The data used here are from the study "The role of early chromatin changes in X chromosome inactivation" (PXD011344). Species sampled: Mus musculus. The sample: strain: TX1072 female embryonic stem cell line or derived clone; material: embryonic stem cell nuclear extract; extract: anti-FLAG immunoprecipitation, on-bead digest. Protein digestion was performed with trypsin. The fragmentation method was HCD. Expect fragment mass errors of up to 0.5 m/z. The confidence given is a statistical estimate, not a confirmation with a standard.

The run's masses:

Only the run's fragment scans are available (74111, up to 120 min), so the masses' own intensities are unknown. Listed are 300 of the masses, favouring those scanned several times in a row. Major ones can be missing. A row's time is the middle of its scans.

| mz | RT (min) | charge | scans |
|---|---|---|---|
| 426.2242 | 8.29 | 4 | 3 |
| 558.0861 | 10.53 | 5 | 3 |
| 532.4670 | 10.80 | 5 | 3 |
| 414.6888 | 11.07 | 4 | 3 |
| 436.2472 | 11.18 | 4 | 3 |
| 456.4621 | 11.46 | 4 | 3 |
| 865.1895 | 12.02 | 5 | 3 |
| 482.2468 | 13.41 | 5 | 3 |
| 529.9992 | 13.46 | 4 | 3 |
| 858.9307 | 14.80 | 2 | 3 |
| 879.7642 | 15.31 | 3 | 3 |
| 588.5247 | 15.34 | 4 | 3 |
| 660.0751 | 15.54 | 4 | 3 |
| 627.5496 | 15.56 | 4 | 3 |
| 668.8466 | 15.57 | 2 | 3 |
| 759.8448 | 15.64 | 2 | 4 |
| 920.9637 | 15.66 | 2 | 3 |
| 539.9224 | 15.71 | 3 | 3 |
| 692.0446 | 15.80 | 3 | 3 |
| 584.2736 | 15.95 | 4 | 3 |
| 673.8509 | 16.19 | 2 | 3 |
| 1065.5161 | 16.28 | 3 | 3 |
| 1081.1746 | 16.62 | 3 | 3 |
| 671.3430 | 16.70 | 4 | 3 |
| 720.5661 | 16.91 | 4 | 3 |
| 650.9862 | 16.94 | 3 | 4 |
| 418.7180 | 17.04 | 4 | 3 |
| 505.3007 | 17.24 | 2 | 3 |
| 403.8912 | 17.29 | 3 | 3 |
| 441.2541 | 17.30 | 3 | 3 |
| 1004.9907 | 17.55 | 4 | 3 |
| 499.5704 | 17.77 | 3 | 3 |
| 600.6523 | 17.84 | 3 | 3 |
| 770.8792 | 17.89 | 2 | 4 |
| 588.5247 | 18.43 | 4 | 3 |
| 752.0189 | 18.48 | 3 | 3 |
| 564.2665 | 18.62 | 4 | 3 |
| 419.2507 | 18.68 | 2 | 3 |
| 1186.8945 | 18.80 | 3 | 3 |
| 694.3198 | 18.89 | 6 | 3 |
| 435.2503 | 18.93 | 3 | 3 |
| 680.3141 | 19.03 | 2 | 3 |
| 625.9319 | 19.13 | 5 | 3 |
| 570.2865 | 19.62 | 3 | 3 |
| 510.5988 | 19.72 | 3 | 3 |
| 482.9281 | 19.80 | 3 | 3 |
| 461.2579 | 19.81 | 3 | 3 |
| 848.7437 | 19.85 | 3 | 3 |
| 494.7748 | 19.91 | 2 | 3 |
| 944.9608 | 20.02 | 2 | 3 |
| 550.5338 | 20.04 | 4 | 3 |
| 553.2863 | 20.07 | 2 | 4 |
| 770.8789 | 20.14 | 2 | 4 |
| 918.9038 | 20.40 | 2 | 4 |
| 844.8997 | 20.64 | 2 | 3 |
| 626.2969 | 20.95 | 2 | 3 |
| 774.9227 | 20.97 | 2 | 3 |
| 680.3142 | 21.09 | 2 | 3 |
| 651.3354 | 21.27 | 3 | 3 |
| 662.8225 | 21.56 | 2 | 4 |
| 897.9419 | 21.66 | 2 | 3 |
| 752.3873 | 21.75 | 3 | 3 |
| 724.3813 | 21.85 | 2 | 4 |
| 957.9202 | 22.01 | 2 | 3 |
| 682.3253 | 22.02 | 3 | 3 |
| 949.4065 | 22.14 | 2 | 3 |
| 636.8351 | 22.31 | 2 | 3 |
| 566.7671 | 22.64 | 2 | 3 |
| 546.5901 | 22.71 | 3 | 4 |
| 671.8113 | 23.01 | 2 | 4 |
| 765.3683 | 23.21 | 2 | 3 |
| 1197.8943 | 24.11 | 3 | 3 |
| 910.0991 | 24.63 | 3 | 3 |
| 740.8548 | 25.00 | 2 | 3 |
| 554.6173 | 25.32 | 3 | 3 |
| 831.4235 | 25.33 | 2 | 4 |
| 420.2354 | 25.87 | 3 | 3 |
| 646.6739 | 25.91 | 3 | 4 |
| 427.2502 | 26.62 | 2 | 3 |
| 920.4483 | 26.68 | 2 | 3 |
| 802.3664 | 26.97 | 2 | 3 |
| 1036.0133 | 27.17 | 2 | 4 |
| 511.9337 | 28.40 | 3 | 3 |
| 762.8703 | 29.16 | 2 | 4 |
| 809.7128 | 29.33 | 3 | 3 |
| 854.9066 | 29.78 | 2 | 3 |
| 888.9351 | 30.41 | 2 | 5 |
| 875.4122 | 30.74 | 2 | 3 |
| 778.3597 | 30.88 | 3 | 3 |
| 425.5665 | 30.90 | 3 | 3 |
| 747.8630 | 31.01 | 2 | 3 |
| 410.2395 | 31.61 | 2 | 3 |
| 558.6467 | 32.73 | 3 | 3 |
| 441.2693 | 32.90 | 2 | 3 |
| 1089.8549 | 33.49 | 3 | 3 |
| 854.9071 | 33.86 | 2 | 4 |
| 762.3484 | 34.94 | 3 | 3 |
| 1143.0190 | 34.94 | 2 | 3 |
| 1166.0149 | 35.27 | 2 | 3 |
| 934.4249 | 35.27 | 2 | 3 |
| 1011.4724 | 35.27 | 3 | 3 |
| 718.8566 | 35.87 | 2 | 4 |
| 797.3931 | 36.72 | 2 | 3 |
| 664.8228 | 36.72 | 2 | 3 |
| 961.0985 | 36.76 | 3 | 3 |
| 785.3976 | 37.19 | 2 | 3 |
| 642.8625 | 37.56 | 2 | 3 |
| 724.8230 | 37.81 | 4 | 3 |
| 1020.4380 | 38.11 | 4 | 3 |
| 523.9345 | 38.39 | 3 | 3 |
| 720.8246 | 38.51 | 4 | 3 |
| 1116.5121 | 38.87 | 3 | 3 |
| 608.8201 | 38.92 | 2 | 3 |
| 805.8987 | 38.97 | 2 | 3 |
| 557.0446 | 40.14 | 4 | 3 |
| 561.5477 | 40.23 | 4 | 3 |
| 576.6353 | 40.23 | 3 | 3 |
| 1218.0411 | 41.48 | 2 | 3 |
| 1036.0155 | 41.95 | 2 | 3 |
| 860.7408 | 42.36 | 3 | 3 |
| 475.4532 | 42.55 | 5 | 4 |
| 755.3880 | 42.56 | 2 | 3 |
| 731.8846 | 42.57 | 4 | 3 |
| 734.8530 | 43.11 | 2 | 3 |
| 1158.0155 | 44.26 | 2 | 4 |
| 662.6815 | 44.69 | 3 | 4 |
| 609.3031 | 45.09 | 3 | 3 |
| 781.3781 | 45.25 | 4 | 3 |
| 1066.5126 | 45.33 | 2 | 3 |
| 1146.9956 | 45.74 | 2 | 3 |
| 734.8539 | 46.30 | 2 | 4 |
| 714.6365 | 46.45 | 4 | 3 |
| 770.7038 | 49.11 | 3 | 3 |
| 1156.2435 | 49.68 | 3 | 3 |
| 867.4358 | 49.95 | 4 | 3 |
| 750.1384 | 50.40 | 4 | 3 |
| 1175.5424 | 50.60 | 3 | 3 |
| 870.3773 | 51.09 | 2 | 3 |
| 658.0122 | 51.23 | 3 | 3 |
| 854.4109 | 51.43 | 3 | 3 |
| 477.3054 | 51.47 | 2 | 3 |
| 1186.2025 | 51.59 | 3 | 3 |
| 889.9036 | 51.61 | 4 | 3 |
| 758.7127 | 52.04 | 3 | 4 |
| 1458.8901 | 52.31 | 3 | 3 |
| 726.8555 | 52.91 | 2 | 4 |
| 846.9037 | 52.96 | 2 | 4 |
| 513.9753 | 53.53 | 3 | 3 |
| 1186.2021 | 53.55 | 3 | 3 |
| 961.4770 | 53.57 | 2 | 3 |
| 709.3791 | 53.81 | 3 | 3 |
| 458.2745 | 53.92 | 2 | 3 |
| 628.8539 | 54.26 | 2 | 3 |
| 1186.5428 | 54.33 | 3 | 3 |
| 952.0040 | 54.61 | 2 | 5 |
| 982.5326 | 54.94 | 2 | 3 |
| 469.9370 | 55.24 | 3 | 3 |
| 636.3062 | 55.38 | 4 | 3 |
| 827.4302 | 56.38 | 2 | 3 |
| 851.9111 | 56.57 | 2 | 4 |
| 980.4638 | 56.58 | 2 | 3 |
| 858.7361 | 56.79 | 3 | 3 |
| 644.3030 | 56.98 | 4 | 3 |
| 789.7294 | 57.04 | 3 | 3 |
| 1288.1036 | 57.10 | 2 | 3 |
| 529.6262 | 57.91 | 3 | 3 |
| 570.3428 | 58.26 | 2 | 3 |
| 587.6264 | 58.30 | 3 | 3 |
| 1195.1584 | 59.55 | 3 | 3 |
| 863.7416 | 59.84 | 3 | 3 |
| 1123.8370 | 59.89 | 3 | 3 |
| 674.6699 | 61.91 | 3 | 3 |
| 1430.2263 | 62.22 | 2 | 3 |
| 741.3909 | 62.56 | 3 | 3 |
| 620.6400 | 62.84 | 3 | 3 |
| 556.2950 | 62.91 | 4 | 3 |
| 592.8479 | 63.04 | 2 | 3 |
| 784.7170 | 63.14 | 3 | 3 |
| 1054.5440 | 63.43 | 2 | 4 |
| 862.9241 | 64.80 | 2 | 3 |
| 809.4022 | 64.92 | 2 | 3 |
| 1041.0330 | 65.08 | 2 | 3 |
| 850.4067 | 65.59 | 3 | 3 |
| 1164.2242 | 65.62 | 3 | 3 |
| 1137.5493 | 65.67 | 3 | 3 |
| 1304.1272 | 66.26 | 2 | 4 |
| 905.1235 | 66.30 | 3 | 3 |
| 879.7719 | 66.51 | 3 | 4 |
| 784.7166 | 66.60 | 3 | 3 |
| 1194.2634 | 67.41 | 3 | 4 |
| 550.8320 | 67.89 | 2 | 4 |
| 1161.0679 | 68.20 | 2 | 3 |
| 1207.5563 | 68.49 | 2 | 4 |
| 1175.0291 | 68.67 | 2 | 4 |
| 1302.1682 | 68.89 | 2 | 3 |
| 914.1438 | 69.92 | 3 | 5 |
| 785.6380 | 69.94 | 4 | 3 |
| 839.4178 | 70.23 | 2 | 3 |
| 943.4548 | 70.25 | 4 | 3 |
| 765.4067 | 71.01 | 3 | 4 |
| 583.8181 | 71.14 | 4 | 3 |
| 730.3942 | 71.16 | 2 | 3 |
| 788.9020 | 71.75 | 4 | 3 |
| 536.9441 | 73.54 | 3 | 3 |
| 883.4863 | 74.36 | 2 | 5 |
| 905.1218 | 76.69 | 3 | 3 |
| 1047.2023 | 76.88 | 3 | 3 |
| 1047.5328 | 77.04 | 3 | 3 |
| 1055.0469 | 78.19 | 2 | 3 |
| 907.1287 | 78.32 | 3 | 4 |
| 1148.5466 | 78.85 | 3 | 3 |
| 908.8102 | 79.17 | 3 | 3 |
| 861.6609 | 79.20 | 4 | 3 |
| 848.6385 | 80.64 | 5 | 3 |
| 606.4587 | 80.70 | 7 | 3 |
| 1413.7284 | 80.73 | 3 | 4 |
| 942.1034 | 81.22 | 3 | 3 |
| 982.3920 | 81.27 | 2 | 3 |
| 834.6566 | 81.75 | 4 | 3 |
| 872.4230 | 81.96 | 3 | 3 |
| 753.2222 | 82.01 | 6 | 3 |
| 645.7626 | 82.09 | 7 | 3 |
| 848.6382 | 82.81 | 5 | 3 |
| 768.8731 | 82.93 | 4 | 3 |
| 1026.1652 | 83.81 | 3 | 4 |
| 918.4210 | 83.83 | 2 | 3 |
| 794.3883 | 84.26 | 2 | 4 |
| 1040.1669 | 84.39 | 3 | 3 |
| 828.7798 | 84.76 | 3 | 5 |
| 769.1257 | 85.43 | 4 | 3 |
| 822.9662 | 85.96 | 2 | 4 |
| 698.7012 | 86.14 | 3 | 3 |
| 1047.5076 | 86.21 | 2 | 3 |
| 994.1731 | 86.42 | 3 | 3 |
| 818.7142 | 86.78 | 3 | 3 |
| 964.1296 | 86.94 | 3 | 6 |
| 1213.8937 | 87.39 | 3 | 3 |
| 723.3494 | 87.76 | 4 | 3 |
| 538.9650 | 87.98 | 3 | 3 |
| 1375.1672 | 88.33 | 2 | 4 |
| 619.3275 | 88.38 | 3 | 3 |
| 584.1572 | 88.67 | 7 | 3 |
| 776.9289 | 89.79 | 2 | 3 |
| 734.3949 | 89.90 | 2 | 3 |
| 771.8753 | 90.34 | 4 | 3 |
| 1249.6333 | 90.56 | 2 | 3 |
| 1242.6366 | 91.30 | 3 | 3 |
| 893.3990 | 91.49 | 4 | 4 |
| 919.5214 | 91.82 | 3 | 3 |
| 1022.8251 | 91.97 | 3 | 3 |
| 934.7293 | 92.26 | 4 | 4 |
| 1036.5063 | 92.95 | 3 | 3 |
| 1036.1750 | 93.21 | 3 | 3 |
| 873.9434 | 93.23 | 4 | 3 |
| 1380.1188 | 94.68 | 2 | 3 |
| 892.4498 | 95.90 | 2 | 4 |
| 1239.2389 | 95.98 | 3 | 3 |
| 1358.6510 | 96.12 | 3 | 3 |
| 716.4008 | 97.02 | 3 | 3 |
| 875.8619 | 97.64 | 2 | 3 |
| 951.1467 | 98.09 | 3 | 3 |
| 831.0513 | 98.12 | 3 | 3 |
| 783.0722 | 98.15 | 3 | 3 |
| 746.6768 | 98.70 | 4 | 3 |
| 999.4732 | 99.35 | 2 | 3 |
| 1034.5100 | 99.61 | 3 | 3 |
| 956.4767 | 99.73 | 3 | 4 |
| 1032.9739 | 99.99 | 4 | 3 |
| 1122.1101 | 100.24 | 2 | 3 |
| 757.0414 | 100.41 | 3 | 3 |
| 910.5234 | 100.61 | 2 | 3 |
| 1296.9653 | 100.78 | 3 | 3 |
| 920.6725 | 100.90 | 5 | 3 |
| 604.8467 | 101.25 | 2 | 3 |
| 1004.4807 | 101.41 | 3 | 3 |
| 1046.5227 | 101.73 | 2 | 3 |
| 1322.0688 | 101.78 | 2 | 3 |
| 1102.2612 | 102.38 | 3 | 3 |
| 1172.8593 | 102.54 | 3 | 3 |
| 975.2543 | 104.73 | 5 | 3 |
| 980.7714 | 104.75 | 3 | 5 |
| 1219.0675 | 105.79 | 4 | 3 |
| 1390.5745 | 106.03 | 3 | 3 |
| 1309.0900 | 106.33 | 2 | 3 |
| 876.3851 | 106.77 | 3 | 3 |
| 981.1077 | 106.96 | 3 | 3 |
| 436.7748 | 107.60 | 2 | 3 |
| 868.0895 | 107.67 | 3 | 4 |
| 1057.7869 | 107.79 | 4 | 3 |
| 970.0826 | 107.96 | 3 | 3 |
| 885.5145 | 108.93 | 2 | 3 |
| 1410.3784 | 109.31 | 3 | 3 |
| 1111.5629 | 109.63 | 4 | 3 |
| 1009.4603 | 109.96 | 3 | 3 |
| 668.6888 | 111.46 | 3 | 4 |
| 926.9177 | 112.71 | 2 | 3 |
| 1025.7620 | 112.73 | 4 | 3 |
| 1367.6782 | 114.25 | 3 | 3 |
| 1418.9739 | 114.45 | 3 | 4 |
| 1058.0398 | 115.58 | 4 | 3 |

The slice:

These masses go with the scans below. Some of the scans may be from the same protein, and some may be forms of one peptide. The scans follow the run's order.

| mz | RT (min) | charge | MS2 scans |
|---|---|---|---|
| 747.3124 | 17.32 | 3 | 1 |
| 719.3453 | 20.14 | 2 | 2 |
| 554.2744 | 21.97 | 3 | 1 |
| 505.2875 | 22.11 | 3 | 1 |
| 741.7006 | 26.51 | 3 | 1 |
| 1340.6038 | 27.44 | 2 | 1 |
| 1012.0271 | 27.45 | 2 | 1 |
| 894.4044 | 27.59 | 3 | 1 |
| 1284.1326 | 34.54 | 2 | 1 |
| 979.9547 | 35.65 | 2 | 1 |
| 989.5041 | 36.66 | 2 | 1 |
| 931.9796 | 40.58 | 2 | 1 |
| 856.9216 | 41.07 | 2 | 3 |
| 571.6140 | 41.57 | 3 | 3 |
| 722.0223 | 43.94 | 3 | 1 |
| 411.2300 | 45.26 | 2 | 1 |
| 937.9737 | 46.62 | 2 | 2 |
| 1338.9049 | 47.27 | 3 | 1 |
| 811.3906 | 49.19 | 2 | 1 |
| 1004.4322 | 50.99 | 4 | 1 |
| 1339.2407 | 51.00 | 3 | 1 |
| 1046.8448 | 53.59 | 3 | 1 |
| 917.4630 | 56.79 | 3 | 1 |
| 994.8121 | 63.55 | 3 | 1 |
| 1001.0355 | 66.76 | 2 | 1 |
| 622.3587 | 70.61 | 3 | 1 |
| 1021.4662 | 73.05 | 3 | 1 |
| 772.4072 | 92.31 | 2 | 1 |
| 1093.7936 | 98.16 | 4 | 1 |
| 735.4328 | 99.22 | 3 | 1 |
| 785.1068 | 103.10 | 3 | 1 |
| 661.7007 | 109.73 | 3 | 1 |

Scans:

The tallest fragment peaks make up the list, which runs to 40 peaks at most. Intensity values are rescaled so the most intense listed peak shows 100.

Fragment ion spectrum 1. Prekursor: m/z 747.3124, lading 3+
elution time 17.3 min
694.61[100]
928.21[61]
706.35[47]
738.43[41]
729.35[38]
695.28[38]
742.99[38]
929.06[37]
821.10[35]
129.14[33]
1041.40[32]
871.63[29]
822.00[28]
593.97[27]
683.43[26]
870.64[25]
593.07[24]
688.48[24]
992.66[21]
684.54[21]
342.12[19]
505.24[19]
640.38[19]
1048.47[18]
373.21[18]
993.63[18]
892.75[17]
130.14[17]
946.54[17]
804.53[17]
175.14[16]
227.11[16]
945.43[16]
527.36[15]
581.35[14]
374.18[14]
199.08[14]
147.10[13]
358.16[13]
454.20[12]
ID: TGPEDVDDPQHCSGSPEDTPR selected as M+1
Match probability: 0.85
Not ruled out: TGPEDVDDPQ[+0.9840]HCSGSPEDTPR (prob. 0.15)
The extra dalton could be deamidation or an isotope peak.
From: Dedicator of cytokinesis protein 6 (Dock6, Q8VDR9)
Interpreted peaks, taking the likeliest candidate:
y1 175.14
y3 373.21
b6-H2O 581.35
y11 2+ 593.07
y19 3+ 694.61
y15 2+ 821.10
y16 2+ 870.64
y17 2+ 928.21
y9 945.43
y18 2+ 992.66
y19 2+ 1041.40
y10 1048.47

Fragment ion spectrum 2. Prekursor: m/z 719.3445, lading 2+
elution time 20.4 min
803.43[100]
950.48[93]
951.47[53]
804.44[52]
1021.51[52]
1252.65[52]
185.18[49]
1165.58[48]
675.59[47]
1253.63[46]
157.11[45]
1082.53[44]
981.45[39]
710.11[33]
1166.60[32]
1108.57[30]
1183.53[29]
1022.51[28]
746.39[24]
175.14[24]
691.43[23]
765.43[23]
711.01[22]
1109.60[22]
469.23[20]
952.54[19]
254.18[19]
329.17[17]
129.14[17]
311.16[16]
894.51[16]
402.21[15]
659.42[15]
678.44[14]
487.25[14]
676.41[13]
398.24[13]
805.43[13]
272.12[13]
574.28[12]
ID: LAMTASSENGFGPR
Match probability: 0.90
Not ruled out: SPSGSAFGSQENLR selected as M+1 (prob. 0.05)
The fragments do not clearly separate these candidates.
From: Der1-like domain family, member 2 (Derl2, J3KMR6)
Interpreted peaks, taking the likeliest candidate:
a2 or y1-H2O 157.11
y1 175.14
b2 185.18
y2-H2O 254.18
y2 272.12
y3-H2O 311.16
y3 329.17
precursor-H2O 2+ 710.11
y9 950.48
y9 isotope 951.47
y10 1021.51
y10 isotope 1022.51
y12 1253.63

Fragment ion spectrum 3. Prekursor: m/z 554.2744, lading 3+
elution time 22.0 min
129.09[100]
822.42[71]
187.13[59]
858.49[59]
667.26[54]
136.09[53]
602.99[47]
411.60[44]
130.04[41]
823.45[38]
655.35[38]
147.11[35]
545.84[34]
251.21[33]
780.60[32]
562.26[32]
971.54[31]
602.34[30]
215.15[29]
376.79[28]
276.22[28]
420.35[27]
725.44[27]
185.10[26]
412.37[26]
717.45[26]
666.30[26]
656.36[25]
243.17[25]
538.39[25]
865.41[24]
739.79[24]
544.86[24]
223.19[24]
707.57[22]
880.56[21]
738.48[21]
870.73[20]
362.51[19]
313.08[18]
ID: TPGRGWPSPYAASGEK
Match probability: 0.99
Not ruled out: none close
From: A-kinase anchor protein 1, mitochondrial (Akap1, O08715)
Interpreted peaks:
imm Y 136.09
y1 147.11
y2 276.22
b7 2+ 376.79
y8 2+ 411.60
b8 2+ or y4 420.35
y6 562.26
b6 655.35
y7 725.44
y15 2+ 780.60
y8 822.42
y8 isotope 823.45

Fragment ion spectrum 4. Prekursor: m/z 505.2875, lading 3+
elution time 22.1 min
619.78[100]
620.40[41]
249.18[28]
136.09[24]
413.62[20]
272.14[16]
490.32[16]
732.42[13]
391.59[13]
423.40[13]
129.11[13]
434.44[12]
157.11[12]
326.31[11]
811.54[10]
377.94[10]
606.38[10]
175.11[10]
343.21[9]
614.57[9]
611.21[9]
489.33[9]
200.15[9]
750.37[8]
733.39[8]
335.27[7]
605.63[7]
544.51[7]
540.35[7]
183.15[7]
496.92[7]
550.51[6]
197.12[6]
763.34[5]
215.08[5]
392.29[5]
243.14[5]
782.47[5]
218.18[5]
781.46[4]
ID: GRPTKEILEFPAR
Match probability: 0.99
Not ruled out: none close
From: Dedicator of cytokinesis protein 6 (Dock6, Q8VDR9)
Interpreted peaks:
y1-H2O 157.11
y1 175.11
b2-NH3 197.12
b6 2+ 335.27
y3 343.21
b7 2+ or b10 3+ 391.59
y7 2+ 423.40
y11 3+ 434.44
y4 490.32
b5 540.35
y6 732.42
y6 isotope 733.39
b7 782.47

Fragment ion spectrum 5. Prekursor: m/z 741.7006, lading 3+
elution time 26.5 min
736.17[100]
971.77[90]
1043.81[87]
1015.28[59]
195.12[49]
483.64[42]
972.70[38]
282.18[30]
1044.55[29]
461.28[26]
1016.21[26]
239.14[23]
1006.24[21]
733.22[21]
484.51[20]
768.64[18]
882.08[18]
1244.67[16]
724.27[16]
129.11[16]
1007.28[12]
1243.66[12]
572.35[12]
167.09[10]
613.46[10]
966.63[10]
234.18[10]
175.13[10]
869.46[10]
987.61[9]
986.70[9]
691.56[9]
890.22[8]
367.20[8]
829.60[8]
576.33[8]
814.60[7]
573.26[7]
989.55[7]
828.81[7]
ID: HGSPSTPDRTVVVQWDQGTR
Match probability: 0.99
Not ruled out: none close
From: E3 ubiquitin-protein ligase MIB2 (Mib2, Q8R516)
Interpreted peaks:
a2 or y3 2+ 167.09
y1 175.13
b2 195.12
b3 282.18
y4 461.28
y5 576.33
precursor-H2O 3+ 736.17
y14 2+ 828.81
b16 2+ 882.08
y7 890.22
y17 2+ 971.77
y8 989.55
y18-H2O 2+ 1006.24
y18 2+ 1015.28
y19 2+ 1043.81

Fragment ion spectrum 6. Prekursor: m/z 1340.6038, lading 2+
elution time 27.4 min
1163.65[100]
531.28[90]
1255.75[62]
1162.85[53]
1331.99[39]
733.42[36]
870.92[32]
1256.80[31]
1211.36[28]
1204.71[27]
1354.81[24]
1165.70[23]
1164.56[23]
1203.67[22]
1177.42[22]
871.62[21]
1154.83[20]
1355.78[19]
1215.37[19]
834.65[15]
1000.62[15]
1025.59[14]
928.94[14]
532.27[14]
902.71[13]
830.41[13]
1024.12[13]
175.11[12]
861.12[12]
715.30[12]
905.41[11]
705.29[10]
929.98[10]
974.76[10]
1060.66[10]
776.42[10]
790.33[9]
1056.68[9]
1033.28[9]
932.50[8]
ID: GKEESCVPASQETSLGQDTSDPASTR
Match probability: 0.90
Not ruled out: none close
From: A-kinase anchor protein 1, mitochondrial (Akap1, O08715)
Interpreted peaks:
y1 175.11
b5 or y5 531.28
a7 705.29
b7-H2O or y7-H2O 715.30
y7 or b7 733.42
b8 830.41
y8 834.65
y9-NH3 932.50
y19 2+ or b19 2+ 974.76
y20 2+ 1024.12
precursor-H2O 2+ 1331.99

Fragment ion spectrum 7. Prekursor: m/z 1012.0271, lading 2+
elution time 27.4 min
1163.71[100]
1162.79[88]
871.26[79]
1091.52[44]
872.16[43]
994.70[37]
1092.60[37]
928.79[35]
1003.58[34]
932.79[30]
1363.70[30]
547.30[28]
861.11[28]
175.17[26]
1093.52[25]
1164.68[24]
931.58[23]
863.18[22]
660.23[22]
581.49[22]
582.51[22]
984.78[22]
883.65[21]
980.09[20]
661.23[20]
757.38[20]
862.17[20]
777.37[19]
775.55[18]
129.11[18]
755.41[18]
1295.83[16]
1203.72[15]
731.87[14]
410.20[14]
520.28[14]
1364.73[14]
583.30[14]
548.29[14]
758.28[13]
ID: NSAHHISLAPCPPPVTPQR selected as M+1
Match probability: 0.60
Not ruled out: none close
From: A-kinase anchor protein 1, mitochondrial (Akap1, O08715), if the peptide is right
Interpreted peaks:
y1 175.17
b4 410.20
b5 547.30
b5 isotope 548.29
b6 660.23
y7-NH3 777.37
b9 931.58
y9 994.70
y10 1091.52
y10 isotope 1092.60
y11 1162.79

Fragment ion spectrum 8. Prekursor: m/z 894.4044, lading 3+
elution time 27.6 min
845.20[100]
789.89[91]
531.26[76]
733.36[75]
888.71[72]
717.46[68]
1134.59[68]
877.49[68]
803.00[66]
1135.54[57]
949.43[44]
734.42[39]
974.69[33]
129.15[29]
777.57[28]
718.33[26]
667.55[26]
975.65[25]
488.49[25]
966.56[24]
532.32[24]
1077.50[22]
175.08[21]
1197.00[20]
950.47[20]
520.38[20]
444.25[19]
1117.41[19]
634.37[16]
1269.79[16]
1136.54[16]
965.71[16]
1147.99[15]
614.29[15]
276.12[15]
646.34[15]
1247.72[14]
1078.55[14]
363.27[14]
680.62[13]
ID: GKEESCVPASQETSLGQDTSDPASTR selected as M+1
Match probability: 0.85
Not ruled out: none close
From: A-kinase anchor protein 1, mitochondrial (Akap1, O08715)
Interpreted peaks:
y1 175.08
y2 276.12
y3 363.27
b4 444.25
y5 or b5 531.26
b6 634.37
y6 646.34
b14 2+ 717.46
y7 or b7 733.36
y9 949.43
y9 isotope 950.47
y19 2+ or b19 2+ 974.69
y10 1077.50
y10 isotope 1078.55
y11-NH3 1117.41
y11 1134.59
y11 isotope 1135.54
y12 1247.72

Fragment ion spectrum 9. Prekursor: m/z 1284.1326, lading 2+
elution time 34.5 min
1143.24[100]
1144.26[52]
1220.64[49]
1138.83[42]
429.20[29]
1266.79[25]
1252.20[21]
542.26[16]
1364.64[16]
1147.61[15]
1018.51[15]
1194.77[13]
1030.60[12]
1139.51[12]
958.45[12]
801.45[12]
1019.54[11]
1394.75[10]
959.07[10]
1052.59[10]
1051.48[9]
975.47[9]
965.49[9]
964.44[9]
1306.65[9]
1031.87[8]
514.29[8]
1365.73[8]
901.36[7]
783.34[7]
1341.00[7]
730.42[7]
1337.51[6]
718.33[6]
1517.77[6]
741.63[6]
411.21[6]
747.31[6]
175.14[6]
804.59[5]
ID: YQHLSTAYSPITTETQREWQK
Match probability: 0.90
Not ruled out: none close
From: Dedicator of cytokinesis protein 6 (Dock6, Q8VDR9)
Interpreted peaks:
b3-H2O 411.21
b3 429.20
a4 514.29
b4 542.26
b6 730.42
b7-H2O 783.34
b7 801.45
y7-NH3 958.45
b8 964.44
y7 975.47
b9 1051.48
y19 2+ 1138.83
y10 1306.65

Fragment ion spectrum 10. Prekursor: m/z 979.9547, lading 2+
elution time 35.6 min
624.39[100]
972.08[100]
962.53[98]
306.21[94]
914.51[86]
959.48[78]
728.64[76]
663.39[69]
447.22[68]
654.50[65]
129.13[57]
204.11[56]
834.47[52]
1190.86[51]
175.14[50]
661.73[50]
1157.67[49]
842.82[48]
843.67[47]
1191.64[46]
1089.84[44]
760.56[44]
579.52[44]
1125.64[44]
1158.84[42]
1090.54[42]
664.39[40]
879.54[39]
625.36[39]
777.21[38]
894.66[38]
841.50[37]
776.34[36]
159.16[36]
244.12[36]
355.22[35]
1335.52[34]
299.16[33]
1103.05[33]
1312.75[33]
ID: VVRGPDWEWGSQDGGEGK
Match probability: 0.90
Not ruled out: none close
From: E3 ubiquitin-protein ligase MIB2 (Mib2, Q8R516)
Interpreted peaks:
y1-H2O 129.13
imm W 159.16
y2 204.11
b3 355.22
y5 447.22
b6 624.39
b6 isotope 625.36
y8 777.21
y9 834.47
b9 1125.64
y12 1335.52

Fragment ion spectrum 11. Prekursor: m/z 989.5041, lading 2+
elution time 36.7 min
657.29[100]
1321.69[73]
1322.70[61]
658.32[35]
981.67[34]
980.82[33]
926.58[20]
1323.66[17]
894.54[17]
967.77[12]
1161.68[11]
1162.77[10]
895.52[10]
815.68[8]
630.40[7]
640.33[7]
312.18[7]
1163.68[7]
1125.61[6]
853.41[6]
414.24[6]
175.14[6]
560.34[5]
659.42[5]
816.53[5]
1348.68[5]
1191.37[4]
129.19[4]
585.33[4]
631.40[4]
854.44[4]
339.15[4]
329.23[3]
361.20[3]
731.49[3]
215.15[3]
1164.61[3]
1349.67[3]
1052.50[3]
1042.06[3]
ID: RAGEQDPVPTPAELTSPGR
Match probability: 0.90
Not ruled out: none close
From: Sorbin and SH3 domain-containing protein 1 (Sorbs1, Q62417)
Interpreted peaks:
a1 129.19
y1 175.14
y2-NH3 215.15
y3-NH3 312.18
y3 329.23
b4 414.24
y6 630.40
b6-NH3 640.33
b6 657.29
b6 isotope 658.32
b14 2+ 731.49
b8 853.41
b8 isotope 854.44
precursor-H2O 2+ 980.82
y11 1125.61
y13 1321.69
y13 isotope 1322.70
b13 1348.68
b13 isotope 1349.67

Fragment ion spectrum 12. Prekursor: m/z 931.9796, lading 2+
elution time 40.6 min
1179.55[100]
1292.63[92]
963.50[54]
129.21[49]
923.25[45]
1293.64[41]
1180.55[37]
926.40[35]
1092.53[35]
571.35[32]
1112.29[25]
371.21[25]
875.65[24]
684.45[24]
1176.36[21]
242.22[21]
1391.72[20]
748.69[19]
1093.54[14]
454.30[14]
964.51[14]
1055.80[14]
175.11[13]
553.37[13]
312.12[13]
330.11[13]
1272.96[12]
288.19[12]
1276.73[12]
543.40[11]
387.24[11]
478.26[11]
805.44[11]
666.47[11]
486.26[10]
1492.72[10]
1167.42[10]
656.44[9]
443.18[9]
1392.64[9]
ID: LKETVLSEGTMEQELR
Match probability: 0.99
Not ruled out: none close
From: Dedicator of cytokinesis protein 6 (Dock6, Q8VDR9)
Interpreted peaks:
y1 175.11
b2 242.22
y2 288.19
b3 371.21
b4-H2O 454.30
a5 543.40
b5-H2O 553.37
b5 571.35
a6 656.44
b6-H2O 666.47
b6 684.45
y6 805.44
y15 2+ 875.65
precursor-H2O 2+ 923.25
y8 963.50
y8 isotope 964.51
y9 1092.53
y9 isotope 1093.54
y10 1179.55
y10 isotope 1180.55
y11 1292.63
y11 isotope 1293.64
y12 1391.72
y12 isotope 1392.64
y13 1492.72

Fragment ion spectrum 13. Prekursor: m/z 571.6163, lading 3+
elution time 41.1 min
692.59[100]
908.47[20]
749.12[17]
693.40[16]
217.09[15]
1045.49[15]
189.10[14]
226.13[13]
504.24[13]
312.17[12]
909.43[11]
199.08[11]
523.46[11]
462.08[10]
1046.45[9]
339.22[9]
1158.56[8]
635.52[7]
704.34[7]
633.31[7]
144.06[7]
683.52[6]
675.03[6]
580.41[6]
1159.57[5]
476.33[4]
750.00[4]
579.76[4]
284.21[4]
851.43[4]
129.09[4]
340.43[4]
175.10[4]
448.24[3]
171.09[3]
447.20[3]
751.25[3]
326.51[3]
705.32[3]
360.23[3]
ID: DTLPQLHGFAEGSGQR
Match probability: 0.99
Not ruled out: none close
From: Dedicator of cytokinesis protein 6 (Dock6, Q8VDR9)
Interpreted peaks:
y1 175.10
a2 189.10
b2-H2O 199.08
b2 217.09
b3-H2O 312.17
y3 360.23
y4 447.20
y13 3+ 462.08
y5 504.24
y10 2+ 523.46
y11 2+ 579.76
y6 633.31
y13-H2O 2+ 683.52
y13 2+ 692.59
y7 704.34
y7 isotope 705.32
y14 2+ 749.12
y8 851.43
y9 908.47
y9 isotope 909.43
y10 1045.49
y10 isotope 1046.45
y11 1158.56
y11 isotope 1159.57

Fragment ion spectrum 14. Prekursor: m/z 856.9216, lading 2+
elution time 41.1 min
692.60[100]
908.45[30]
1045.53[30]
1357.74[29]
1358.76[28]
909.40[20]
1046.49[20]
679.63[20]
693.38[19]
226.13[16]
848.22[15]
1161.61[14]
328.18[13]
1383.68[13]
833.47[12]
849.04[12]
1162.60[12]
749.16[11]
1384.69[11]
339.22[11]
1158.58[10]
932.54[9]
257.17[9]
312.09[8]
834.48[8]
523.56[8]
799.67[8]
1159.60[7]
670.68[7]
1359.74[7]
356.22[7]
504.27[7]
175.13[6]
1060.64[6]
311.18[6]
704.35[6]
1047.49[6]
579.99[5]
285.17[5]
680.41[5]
The same neutral mass as scan 13, at another charge and at about the same time. Recurring here: that scan's y7, y9, y10, y10 2+, y11, y11 2+, y13 2+ and y14 2+.
ID: DTLPQLHGFAEGSGQR
Match probability: 0.99
Not ruled out: none close
From: Dedicator of cytokinesis protein 6 (Dock6, Q8VDR9)
Interpreted peaks:
y1 175.13
y2-H2O 285.17
b3-H2O 312.09
y5 504.27
y10 2+ 523.56
y11 2+ 579.99
y13 2+ 692.60
y7 704.35
y14 2+ 749.16
y15 2+ 799.67
y8-H2O 833.47
precursor-H2O 2+ 848.22
y9 908.45
y9 isotope 909.40
y10 1045.53
y10 isotope 1046.49
y11 1158.58
y11 isotope 1159.60
y13 1383.68
y13 isotope 1384.69

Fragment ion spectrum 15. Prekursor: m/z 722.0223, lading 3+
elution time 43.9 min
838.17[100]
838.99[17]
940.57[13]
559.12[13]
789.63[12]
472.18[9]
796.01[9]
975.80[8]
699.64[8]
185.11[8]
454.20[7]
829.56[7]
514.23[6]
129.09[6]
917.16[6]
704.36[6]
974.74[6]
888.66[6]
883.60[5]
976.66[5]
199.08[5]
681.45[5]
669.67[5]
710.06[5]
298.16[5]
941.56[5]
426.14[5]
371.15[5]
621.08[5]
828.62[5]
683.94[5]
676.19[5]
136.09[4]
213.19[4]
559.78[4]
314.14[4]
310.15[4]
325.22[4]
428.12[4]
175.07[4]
ID: ESDGTPGGLASLENERQIYK
Match probability: 0.90
Not ruled out: none close
From: Sorbin and SH3 domain-containing protein 1 (Sorbs1, Q62417)
Interpreted peaks:
y1-H2O 129.09
imm Y 136.09
b2-H2O 199.08
y2 310.15
b3-H2O 314.14
b4-H2O 371.15
b5-H2O 472.18
y15 3+ or a6 559.12
y14 2+ 789.63
y15 2+ 838.17
y16 2+ 888.66
y17 2+ 917.16
y18 2+ 974.74

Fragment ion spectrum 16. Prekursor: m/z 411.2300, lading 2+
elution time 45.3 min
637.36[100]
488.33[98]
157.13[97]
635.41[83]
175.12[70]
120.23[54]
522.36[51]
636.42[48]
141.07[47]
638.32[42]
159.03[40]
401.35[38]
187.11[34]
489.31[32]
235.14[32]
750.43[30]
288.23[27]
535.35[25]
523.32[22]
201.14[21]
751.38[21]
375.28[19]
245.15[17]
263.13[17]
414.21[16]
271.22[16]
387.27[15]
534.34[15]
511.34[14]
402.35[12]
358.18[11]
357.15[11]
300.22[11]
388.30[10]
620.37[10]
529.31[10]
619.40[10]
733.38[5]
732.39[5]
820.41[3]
ID: ADFSLLR
Match probability: 0.99
Not ruled out: none close
From: Centriolin (Cntrl, A2AL36)
Interpreted peaks:
imm F 120.23
y1-H2O 157.13
a2 159.03
y1 175.12
b2 187.11
y4 2+ 245.15
y2-NH3 271.22
y2 288.23
y3 401.35
y4 488.33
y4 isotope 489.31
b5 534.34
a6 619.40
y5 635.41
y6-H2O 732.39
y6-NH3 733.38
y6 750.43

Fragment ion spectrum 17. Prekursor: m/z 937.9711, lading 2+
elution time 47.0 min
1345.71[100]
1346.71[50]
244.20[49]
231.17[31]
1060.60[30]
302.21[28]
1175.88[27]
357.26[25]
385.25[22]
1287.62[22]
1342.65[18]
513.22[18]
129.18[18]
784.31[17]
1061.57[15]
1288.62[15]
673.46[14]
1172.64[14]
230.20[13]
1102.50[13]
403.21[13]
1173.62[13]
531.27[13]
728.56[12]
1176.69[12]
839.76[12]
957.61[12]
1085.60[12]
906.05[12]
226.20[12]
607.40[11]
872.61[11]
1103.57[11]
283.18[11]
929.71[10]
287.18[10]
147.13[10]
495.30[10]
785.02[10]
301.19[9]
ID: SAQTSLDSQEEATGILPK
Match probability: 0.99
Not ruled out: none close
From: Uncharacterized protein KIAA0232 (Kiaa0232, Q80U59)
Interpreted peaks:
y1-H2O 129.18
y1 147.13
y2-H2O 226.20
y2 244.20
b3 287.18
y3 357.26
y9 957.61
y10 1085.60
y11 1172.64
y11 isotope 1173.62
y12 1287.62
y12 isotope 1288.62

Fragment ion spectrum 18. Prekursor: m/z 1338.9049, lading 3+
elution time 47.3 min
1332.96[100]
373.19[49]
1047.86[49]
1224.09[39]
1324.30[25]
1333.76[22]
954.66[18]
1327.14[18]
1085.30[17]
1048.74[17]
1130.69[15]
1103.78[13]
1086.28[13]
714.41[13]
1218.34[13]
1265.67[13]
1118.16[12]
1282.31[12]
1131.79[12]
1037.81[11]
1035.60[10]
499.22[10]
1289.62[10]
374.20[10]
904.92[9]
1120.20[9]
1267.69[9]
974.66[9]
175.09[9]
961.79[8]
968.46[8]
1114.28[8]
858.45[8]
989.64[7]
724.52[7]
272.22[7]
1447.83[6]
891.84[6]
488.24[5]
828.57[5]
ID: GLTCQVFEQDTPGDERTGPEDVDDPQHCSGSPEDTPR
Match probability: 0.90
Not ruled out: none close
From: Dedicator of cytokinesis protein 6 (Dock6, Q8VDR9)
Interpreted peaks:
y1 175.09
y3 373.19
y3 isotope 374.20
y4 488.24
y6 714.41
y8 858.45
b9-NH3 989.64
y21 2+ 1120.20
y35 3+ 1282.31
precursor-H2O 3+ 1332.96
y27 2+ 1447.83

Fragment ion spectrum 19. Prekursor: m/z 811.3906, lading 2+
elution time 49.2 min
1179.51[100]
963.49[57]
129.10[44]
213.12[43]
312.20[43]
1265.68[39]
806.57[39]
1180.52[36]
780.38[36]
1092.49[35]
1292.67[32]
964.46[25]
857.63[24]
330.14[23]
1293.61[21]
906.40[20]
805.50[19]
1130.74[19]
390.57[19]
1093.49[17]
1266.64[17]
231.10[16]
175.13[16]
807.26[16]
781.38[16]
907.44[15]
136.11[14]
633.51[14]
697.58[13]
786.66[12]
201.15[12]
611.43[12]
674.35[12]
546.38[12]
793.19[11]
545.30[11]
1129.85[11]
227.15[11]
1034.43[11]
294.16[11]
Against scan 12, this peptide measures about 241.18 Da lighter. Shared peaks include that scan's y1, y6, y8, y9, y10 and y11. Shifted by that mass: scan 12's b5 to 330.14 (b3 here).
ID: ETVLSEGTMEQELR
Match probability: 0.99
Not ruled out: none close
From: Dedicator of cytokinesis protein 6 (Dock6, Q8VDR9)
Interpreted peaks:
y1 175.13
b2-H2O 213.12
b2 231.10
b3-H2O 312.20
b3 330.14
y4 545.30
y5 674.35
y6 805.50
y7 906.40
y8 963.49
y8 isotope 964.46
y9 1092.49
y9 isotope 1093.49
y10 1179.51
y10 isotope 1180.52
y11 1292.67
y11 isotope 1293.61

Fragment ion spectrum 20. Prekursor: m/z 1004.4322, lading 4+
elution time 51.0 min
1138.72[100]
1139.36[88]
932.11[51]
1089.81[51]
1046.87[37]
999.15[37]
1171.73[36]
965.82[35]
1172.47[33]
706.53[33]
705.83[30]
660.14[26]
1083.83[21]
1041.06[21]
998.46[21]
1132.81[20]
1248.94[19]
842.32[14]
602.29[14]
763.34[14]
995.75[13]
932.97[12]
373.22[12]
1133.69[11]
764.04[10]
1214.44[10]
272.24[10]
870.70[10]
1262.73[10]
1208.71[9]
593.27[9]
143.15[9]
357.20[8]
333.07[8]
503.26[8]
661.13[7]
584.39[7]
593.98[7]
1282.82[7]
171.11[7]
ID: GLTCQVFEQDTPGDERTGPEDVDDPQHCSGSPEDTPR
Match probability: 0.99
Not ruled out: none close
From: Dedicator of cytokinesis protein 6 (Dock6, Q8VDR9)
Interpreted peaks:
a2 143.15
b2 171.11
y2 or b3 272.24
b4-H2O 357.20
y3 373.22
b5 503.26
y11 2+ 593.27
b6 602.29
y13 2+ 705.83
y14 2+ 763.34
y23 3+ 842.32
y16 2+ 870.70
y26 3+ 932.11
y27 3+ 965.82
y19 2+ 1041.06
y29 3+ 1046.87
y30 3+ 1089.81
b21 2+ or y31 3+ 1138.72
y32 3+ 1171.73
y33 3+ 1214.44
y34 3+ or b35 3+ 1248.94
y23 2+ 1262.73

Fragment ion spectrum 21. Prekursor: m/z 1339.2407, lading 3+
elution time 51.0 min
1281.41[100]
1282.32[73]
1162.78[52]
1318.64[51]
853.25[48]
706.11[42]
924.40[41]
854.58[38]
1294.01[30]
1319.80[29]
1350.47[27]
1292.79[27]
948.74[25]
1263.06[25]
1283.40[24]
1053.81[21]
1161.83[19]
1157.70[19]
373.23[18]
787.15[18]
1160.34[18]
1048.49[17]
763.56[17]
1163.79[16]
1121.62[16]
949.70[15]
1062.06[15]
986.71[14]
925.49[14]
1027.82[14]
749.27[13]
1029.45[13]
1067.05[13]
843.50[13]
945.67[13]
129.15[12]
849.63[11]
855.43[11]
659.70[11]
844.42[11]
ID: GLTCQVFEQDTPGDERTGPEDVDDPQHCSGSPEDTPR selected as M+1
Match probability: 0.55
Not ruled out: none close
From: Dedicator of cytokinesis protein 6 (Dock6, Q8VDR9), if the peptide is right
Interpreted peaks:
y3 373.23
y13 2+ 706.11
b7 749.27
y14 2+ 763.56
y9 945.67
y10 1048.49
b10 1121.62
b24-H2O 2+ 1294.01

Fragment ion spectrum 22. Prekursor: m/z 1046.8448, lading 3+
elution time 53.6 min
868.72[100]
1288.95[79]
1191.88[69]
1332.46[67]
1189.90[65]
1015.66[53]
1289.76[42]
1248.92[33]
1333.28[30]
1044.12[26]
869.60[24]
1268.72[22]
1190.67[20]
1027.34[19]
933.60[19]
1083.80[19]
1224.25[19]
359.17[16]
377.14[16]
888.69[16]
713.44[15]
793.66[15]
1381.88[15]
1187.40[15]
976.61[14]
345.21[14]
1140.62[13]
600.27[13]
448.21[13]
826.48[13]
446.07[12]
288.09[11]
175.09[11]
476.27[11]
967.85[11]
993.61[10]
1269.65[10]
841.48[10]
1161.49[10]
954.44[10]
ID: MSSAVSPTPDITSEPPGYIYSSNFHAVKR
Match probability: 0.90
Not ruled out: none close
From: a variant or close relative of Sorbin and SH3 domain-containing protein 1 (Sorbs1, Q62417)
Interpreted peaks:
y1 175.09
b3-H2O 288.09
b4-H2O 359.17
b4 377.14
a5 448.21
b5 476.27
y21 3+ 793.66
y15 2+ 868.72
y24 3+ 888.69
y17 2+ 976.61
y18 2+ 1027.34
y19 2+ 1083.80
b12 1187.40
y21 2+ 1189.90
b23 2+ 1191.88
y23 2+ 1288.95
y24 2+ 1332.46
y25 2+ 1381.88

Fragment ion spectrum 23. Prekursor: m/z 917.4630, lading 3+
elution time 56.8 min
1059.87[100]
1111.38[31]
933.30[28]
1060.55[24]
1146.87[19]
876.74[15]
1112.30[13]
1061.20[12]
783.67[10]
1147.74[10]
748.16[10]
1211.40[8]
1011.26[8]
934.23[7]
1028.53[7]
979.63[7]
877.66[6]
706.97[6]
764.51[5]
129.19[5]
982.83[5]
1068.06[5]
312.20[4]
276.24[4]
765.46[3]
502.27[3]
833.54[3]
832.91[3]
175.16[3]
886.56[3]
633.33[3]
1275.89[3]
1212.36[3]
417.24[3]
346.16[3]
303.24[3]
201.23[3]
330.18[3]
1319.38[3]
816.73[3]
ID: LSEEACPGVLSVAPTVTQPPGREEQR
Match probability: 0.99
Not ruled out: none close
From: A-kinase anchor protein 1, mitochondrial (Akap1, O08715)
Interpreted peaks:
y1 175.16
b2 201.23
y2 303.24
b3-H2O 312.20
b3 330.18
a5 502.27
b6 633.33
y20 3+ 706.97
y13 2+ 748.16
y14 2+ 783.67
y15 2+ 832.91
y16 2+ 876.74
b9 886.56
y17 2+ 933.30
y18 2+ 982.83
y19 2+ 1011.26
y20 2+ 1059.87
y21 2+ 1111.38
y22 2+ 1146.87
y23 2+ 1211.40
y24 2+ 1275.89
y25 2+ 1319.38

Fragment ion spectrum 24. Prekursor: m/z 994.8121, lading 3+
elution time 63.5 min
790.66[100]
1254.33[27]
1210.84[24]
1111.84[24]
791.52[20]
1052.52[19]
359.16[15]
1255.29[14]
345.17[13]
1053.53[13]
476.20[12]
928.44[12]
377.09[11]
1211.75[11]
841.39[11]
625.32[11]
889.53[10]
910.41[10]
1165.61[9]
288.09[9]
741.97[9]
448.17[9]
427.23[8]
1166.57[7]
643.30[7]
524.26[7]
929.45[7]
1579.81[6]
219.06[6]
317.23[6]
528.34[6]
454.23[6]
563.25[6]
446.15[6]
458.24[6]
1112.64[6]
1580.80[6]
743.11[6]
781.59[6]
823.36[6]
Relative to scan 22, the neutral mass is about 156.10 Da lighter. The peaks in common include scan 22's b4 and b5. Shifted by that mass, divided by the ion's charge: that scan's y15 2+ to 790.66 (y14 2+ here), y21 2+ to 1111.84 (y20 2+ here), y23 2+ to 1210.84 (y22 2+ here), y24 2+ to 1254.33 (y23 2+ here).
ID: MSSAVSPTPDITSEPPGYIYSSNFHAVK
Match probability: 0.90
Not ruled out: none close
From: a variant or close relative of Sorbin and SH3 domain-containing protein 1 (Sorbs1, Q62417)
Interpreted peaks:
b2 219.06
b3-H2O 288.09
y3 317.23
b4-H2O 359.16
b4 377.09
a5 448.17
y4 454.23
b5-H2O 458.24
b5 476.20
b6 563.25
b7-NH3 643.30
b15-H2O 2+ or y13 2+ 741.97
y14-H2O 2+ 781.59
y14 2+ 790.66
b9-NH3 841.39
y8 889.53
y9 1052.52
y9 isotope 1053.53
y20 2+ 1111.84
y10 1165.61
y10 isotope 1166.57
y22 2+ 1210.84
y23 2+ 1254.33
y14 1579.81
y14 isotope 1580.80

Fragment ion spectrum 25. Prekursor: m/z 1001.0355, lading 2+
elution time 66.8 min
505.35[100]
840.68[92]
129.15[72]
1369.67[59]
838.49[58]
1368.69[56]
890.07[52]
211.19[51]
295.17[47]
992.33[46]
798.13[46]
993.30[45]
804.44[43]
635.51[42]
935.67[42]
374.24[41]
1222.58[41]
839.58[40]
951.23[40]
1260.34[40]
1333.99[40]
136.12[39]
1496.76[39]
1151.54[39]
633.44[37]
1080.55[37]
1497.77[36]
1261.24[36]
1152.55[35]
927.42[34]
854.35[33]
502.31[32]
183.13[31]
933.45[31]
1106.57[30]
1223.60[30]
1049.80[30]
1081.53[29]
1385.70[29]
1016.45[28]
ID: TRQFGTFPGNYVKPLYL
Match probability: 0.99
Not ruled out: none close
From: Sorbin and SH3 domain-containing protein 1 (Sorbs1, Q62417)
Interpreted peaks:
imm Y 136.12
y2 295.17
y4 505.35
y5 633.44
b11 2+ 635.51
b7 838.49
b7 isotope 839.58
b16 2+ or b8 935.67
precursor-H2O 2+ 992.33
b10 1106.57
b12 1368.69
b12 isotope 1369.67
b13 1496.76
b13 isotope 1497.77

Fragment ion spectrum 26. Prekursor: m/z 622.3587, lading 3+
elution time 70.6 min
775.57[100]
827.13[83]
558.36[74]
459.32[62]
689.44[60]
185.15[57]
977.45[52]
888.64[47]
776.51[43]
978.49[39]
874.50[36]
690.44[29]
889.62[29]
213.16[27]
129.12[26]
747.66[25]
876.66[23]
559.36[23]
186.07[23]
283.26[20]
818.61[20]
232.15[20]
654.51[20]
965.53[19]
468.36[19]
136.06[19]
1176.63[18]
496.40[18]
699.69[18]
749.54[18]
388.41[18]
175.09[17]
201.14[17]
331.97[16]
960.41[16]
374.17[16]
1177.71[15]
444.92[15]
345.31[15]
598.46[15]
ID: LVVRPPIICGQMVNLGR
Match probability: 0.99
Not ruled out: none close
From: Dedicator of cytokinesis protein 6 (Dock6, Q8VDR9)
Interpreted peaks:
y1 175.09
a2 185.15
b2 213.16
y2 232.15
b5 2+ 283.26
b6 2+ 331.97
y3 345.31
b7 2+ 388.41
b8 2+ 444.92
y4 459.32
b4 468.36
b9 2+ 496.40
y5 558.36
y5 isotope 559.36
b12 2+ 654.51
y6 689.44
y6 isotope 690.44
y13 2+ 699.69
b7 775.57
b7 isotope 776.51
y15 2+ 827.13
y8 874.50
y16 2+ 876.66
b8 888.64
b8 isotope 889.62
y9 977.45
y9 isotope 978.49
b11 1176.63
b11 isotope 1177.71

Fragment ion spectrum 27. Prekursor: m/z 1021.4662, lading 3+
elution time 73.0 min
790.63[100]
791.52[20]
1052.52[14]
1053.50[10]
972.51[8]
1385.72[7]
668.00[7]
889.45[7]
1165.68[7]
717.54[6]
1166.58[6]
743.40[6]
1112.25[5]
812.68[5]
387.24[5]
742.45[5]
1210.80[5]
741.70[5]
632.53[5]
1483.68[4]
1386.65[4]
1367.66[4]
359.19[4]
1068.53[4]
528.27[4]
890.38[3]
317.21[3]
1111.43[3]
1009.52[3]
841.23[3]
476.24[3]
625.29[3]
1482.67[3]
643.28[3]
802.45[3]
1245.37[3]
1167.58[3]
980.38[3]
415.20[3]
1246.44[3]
Compared with scan 24, the neutral mass is about 79.96 Da heavier. Shared peaks include scan 24's b5, y3, y9, y10 and y22 2+. Shifted by that mass: scan 24's b6 to 643.28.
ID: MSSAVS[+79.9663]PTPDITSEPPGYIYSSNFHAVK
Match probability: 0.85
Not ruled out: none close
From: a variant or close relative of Sorbin and SH3 domain-containing protein 1 (Sorbs1, Q62417)
Interpreted peaks:
y3 317.21
b4-H2O 359.19
b5 476.24
b6-H2O 625.29
b6 643.28
b8-H3PO4 743.40
y14 2+ or b16-H3PO4 2+ 790.63
y7 802.45
y9 1052.52
b11-H3PO4 1068.53
y10 1165.68
y22 2+ 1210.80
y23-H3PO4 2+ 1245.37
y12-H2O 1367.66
b14 1483.68

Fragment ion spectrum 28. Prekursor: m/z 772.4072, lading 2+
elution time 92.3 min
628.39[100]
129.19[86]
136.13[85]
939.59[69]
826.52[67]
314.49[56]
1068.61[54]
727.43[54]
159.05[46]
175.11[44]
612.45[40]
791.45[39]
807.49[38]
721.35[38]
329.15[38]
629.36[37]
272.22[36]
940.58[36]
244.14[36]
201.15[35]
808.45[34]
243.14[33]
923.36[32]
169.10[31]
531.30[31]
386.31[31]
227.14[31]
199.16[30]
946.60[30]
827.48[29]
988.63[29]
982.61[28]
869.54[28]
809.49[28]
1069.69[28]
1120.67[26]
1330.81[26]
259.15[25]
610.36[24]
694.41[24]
ID: VNDFEIVDILNPR
Match probability: 0.99
Not ruled out: none close
From: Kinetochore protein Nuf2 (Nuf2, Q99P69)
Interpreted peaks:
y1 175.11
y2 272.22
b3 329.15
y3 386.31
y5 612.45
y6 727.43
y7 826.52
y7 isotope 827.48
y8 939.59
y8 isotope 940.58
y9 1068.61
y9 isotope 1069.69
y11 1330.81

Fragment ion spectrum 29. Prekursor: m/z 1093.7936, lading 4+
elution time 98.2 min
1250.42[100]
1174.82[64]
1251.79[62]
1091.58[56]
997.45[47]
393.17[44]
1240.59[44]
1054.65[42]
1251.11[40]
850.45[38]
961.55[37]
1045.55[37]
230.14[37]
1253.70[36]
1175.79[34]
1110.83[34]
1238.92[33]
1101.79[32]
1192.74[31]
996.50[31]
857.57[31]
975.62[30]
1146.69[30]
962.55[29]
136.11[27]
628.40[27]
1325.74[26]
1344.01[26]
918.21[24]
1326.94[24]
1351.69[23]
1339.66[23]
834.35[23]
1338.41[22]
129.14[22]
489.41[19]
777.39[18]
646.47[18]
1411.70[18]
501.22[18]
ID: KELAELESALQEQHEVNASLQQAQGDLSAYETELETQLK selected as M+1
Match probability: 0.55
Not ruled out: KELAELESALQEQHEVN[+0.9840]ASLQQAQGDLSAYETELETQLK (prob. 0.20); KELAELESALQ[+0.9840]EQHEVNASLQQAQGDLSAYETELETQLK (prob. 0.05); KELAELESALQEQ[+0.9840]HEVNASLQQAQGDLSAYETELETQLK (prob. 0.05)
The extra dalton could be deamidation or an isotope peak.
From: Centriolin (Cntrl, A2AL36)
Interpreted peaks, taking the likeliest candidate:
y1-H2O 129.14
imm Y 136.11
a2 230.14
y4 489.41
b16 2+ 918.21
y8 961.55
b20-H2O 2+ 1101.79
b20 2+ 1110.83
b21 2+ 1174.82
b22 2+ 1238.92
y10 1253.70
b24 2+ 1338.41
y12 1411.70

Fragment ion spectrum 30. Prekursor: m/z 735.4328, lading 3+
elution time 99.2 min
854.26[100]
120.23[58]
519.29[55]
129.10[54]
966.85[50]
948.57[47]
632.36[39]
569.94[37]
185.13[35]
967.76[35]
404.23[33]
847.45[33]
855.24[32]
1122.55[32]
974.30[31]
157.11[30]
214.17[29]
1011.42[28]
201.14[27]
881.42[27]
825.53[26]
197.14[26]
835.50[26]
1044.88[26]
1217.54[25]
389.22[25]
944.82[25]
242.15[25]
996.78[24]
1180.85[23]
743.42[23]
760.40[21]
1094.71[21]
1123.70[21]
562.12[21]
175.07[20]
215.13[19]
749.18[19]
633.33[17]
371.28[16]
ID: LASPEPLVAFSHLVLDKLVR
Match probability: 0.90
Not ruled out: none close
From: Dedicator of cytokinesis protein 6 (Dock6, Q8VDR9)
Interpreted peaks:
imm F 120.23
a2 or y1-H2O 157.11
y1 175.07
b2 185.13
y15 3+ 569.94
y6 743.42
y13 2+ 749.18
y7-NH3 825.53
y15 2+ 854.26

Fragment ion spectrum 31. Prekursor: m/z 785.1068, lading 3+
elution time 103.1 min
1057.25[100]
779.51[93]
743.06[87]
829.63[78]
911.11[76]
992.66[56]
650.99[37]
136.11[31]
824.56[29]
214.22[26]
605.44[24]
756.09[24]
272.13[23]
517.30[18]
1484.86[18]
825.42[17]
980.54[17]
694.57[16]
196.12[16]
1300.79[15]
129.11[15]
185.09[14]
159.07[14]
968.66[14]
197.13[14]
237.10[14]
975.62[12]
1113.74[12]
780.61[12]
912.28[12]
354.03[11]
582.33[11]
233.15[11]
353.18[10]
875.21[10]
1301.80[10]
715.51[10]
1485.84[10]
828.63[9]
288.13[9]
ID: SAIFSVTYPSPDIFLVVKLEK
Match probability: 0.99
Not ruled out: none close
From: Dedicator of cytokinesis protein 6 (Dock6, Q8VDR9)
Interpreted peaks:
y1-H2O 129.11
imm Y 136.11
b2 159.07
b3 272.13
y4 517.30
b6 605.44
y11 2+ 650.99
y12 2+ 694.57
y6 715.51
y13 2+ 743.06
y20 3+ 756.09
y14 2+ 824.56
y7 828.63
y15 2+ 875.21
y8 975.62
y11 1300.79
y11 isotope 1301.80
y13 1484.86
y13 isotope 1485.84

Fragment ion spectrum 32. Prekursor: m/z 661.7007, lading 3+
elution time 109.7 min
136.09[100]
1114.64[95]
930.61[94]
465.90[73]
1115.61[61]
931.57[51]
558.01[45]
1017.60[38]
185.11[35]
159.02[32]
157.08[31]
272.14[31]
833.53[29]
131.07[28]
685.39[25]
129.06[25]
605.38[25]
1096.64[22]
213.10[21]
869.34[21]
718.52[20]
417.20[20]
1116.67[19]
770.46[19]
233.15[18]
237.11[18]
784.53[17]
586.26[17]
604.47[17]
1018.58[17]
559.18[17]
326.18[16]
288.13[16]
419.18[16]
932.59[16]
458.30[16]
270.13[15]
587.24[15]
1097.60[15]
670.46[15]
Compared with scan 31, the neutral mass is about 370.22 Da lighter. Shared peaks include that scan's b2 and b3. Shifted by that mass, divided by the ion's charge: scan 31's y7 to 458.30 (y4 here), y8 to 605.38 (y5 here), y11 to 930.61 (y8 here), y11 2+ to 465.90 (y8 2+ here), y13 to 1114.64 (y10 here).
ID: SAIFSVTYPSPDIFLVVK
Match probability: 0.99
Not ruled out: none close
From: Dedicator of cytokinesis protein 6 (Dock6, Q8VDR9)
Interpreted peaks:
y1-H2O 129.06
a2 131.07
imm Y 136.09
b2 159.02
b3 272.14
y7 2+ 417.20
b4 419.18
y4 458.30
y8 2+ 465.90
y10 2+ 558.01
y5 605.38
y6 718.52
y7 833.53
b8 or b16 2+ 869.34
y8 930.61
y8 isotope 931.57
y9 1017.60
y9 isotope 1018.58
y10-H2O 1096.64
y10-H2O isotope 1097.60
y10 1114.64
y10 isotope 1115.61

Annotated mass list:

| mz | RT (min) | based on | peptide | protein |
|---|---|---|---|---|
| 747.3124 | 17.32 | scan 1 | TGPEDVDDPQHCSGSPEDTPR selected as M+1 | Dock6 |
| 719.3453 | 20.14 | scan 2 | LAMTASSENGFGPR | Derl2 |
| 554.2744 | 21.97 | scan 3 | TPGRGWPSPYAASGEK | Akap1 |
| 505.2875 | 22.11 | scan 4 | GRPTKEILEFPAR | Dock6 |
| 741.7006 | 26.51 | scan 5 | HGSPSTPDRTVVVQWDQGTR | Mib2 |
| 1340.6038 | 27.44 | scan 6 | GKEESCVPASQETSLGQDTSDPASTR | Akap1 |
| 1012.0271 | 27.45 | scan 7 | NSAHHISLAPCPPPVTPQR selected as M+1 (uncertain) | Akap1, if the peptide is right |
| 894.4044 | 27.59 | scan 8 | GKEESCVPASQETSLGQDTSDPASTR selected as M+1 | Akap1 |
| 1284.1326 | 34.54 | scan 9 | YQHLSTAYSPITTETQREWQK | Dock6 |
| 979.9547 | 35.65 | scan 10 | VVRGPDWEWGSQDGGEGK | Mib2 |
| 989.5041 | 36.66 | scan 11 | RAGEQDPVPTPAELTSPGR | Sorbs1 |
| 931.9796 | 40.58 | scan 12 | LKETVLSEGTMEQELR | Dock6 |
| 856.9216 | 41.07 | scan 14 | DTLPQLHGFAEGSGQR | Dock6 |
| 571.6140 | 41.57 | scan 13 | DTLPQLHGFAEGSGQR | Dock6 |
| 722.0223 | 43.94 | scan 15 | ESDGTPGGLASLENERQIYK | Sorbs1 |
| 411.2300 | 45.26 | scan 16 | ADFSLLR | Cntrl |
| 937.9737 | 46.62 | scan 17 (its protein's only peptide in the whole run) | SAQTSLDSQEEATGILPK | Kiaa0232 (rests on one peptide) |
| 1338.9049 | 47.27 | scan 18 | GLTCQVFEQDTPGDERTGPEDVDDPQHCSGSPEDTPR | Dock6 |
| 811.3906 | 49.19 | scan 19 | ETVLSEGTMEQELR | Dock6 |
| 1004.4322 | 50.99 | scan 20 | GLTCQVFEQDTPGDERTGPEDVDDPQHCSGSPEDTPR | Dock6 |
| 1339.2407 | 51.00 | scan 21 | GLTCQVFEQDTPGDERTGPEDVDDPQHCSGSPEDTPR selected as M+1 (uncertain) | Dock6, if the peptide is right |
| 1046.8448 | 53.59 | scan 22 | MSSAVSPTPDITSEPPGYIYSSNFHAVKR | a variant or close relative of Sorbs1 |
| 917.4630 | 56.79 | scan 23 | LSEEACPGVLSVAPTVTQPPGREEQR | Akap1 |
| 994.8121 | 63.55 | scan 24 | MSSAVSPTPDITSEPPGYIYSSNFHAVK | a variant or close relative of Sorbs1 |
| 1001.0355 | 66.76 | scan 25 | TRQFGTFPGNYVKPLYL | Sorbs1 |
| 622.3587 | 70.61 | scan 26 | LVVRPPIICGQMVNLGR | Dock6 |
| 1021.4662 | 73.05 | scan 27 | MSSAVS[+79.9663]PTPDITSEPPGYIYSSNFHAVK | a variant or close relative of Sorbs1 |
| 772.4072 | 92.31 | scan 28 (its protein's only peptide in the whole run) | VNDFEIVDILNPR | Nuf2 (rests on one peptide) |
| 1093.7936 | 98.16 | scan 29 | KELAELESALQEQHEVNASLQQAQGDLSAYETELETQLK selected as M+1 (uncertain) | Cntrl |
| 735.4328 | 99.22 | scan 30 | LASPEPLVAFSHLVLDKLVR | Dock6 |
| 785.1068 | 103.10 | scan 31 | SAIFSVTYPSPDIFLVVKLEK | Dock6 |
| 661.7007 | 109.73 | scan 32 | SAIFSVTYPSPDIFLVVK | Dock6 |

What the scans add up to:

- Scans 1, 4, 9, 12, 13, 14, 18, 19, 20, 26, 30, 31 and 32: 11 peptides of Dedicator of cytokinesis protein 6 (Dock6, Q8VDR9). These scans cover residues 127-184, 324-344, 524-536, 741-756, 764-800 and 1207-1222 of its 2080 residues. Scan 21 may belong here too.
- Scans 3, 6, 8 and 23: 3 peptides of A-kinase anchor protein 1, mitochondrial (Akap1, O08715). These scans cover residues 54-79, 169-184 and 347-372 of its 857 residues. Scan 7 may belong here too.
- Scans 5 and 10: 2 peptides of E3 ubiquitin-protein ligase MIB2 (Mib2, Q8R516). These scans cover residues 42-61 and 163-180 of its 973 residues.
- Scans 11, 15, 22, 24, 25 and 27: 5 peptides of Sorbin and SH3 domain-containing protein 1 (Sorbs1, Q62417) or of its close relatives.
- Scans 16 and 29: 2 peptides of Centriolin (Cntrl, A2AL36). These scans cover residues 676-714 and 2056-2062 of its 2334 residues.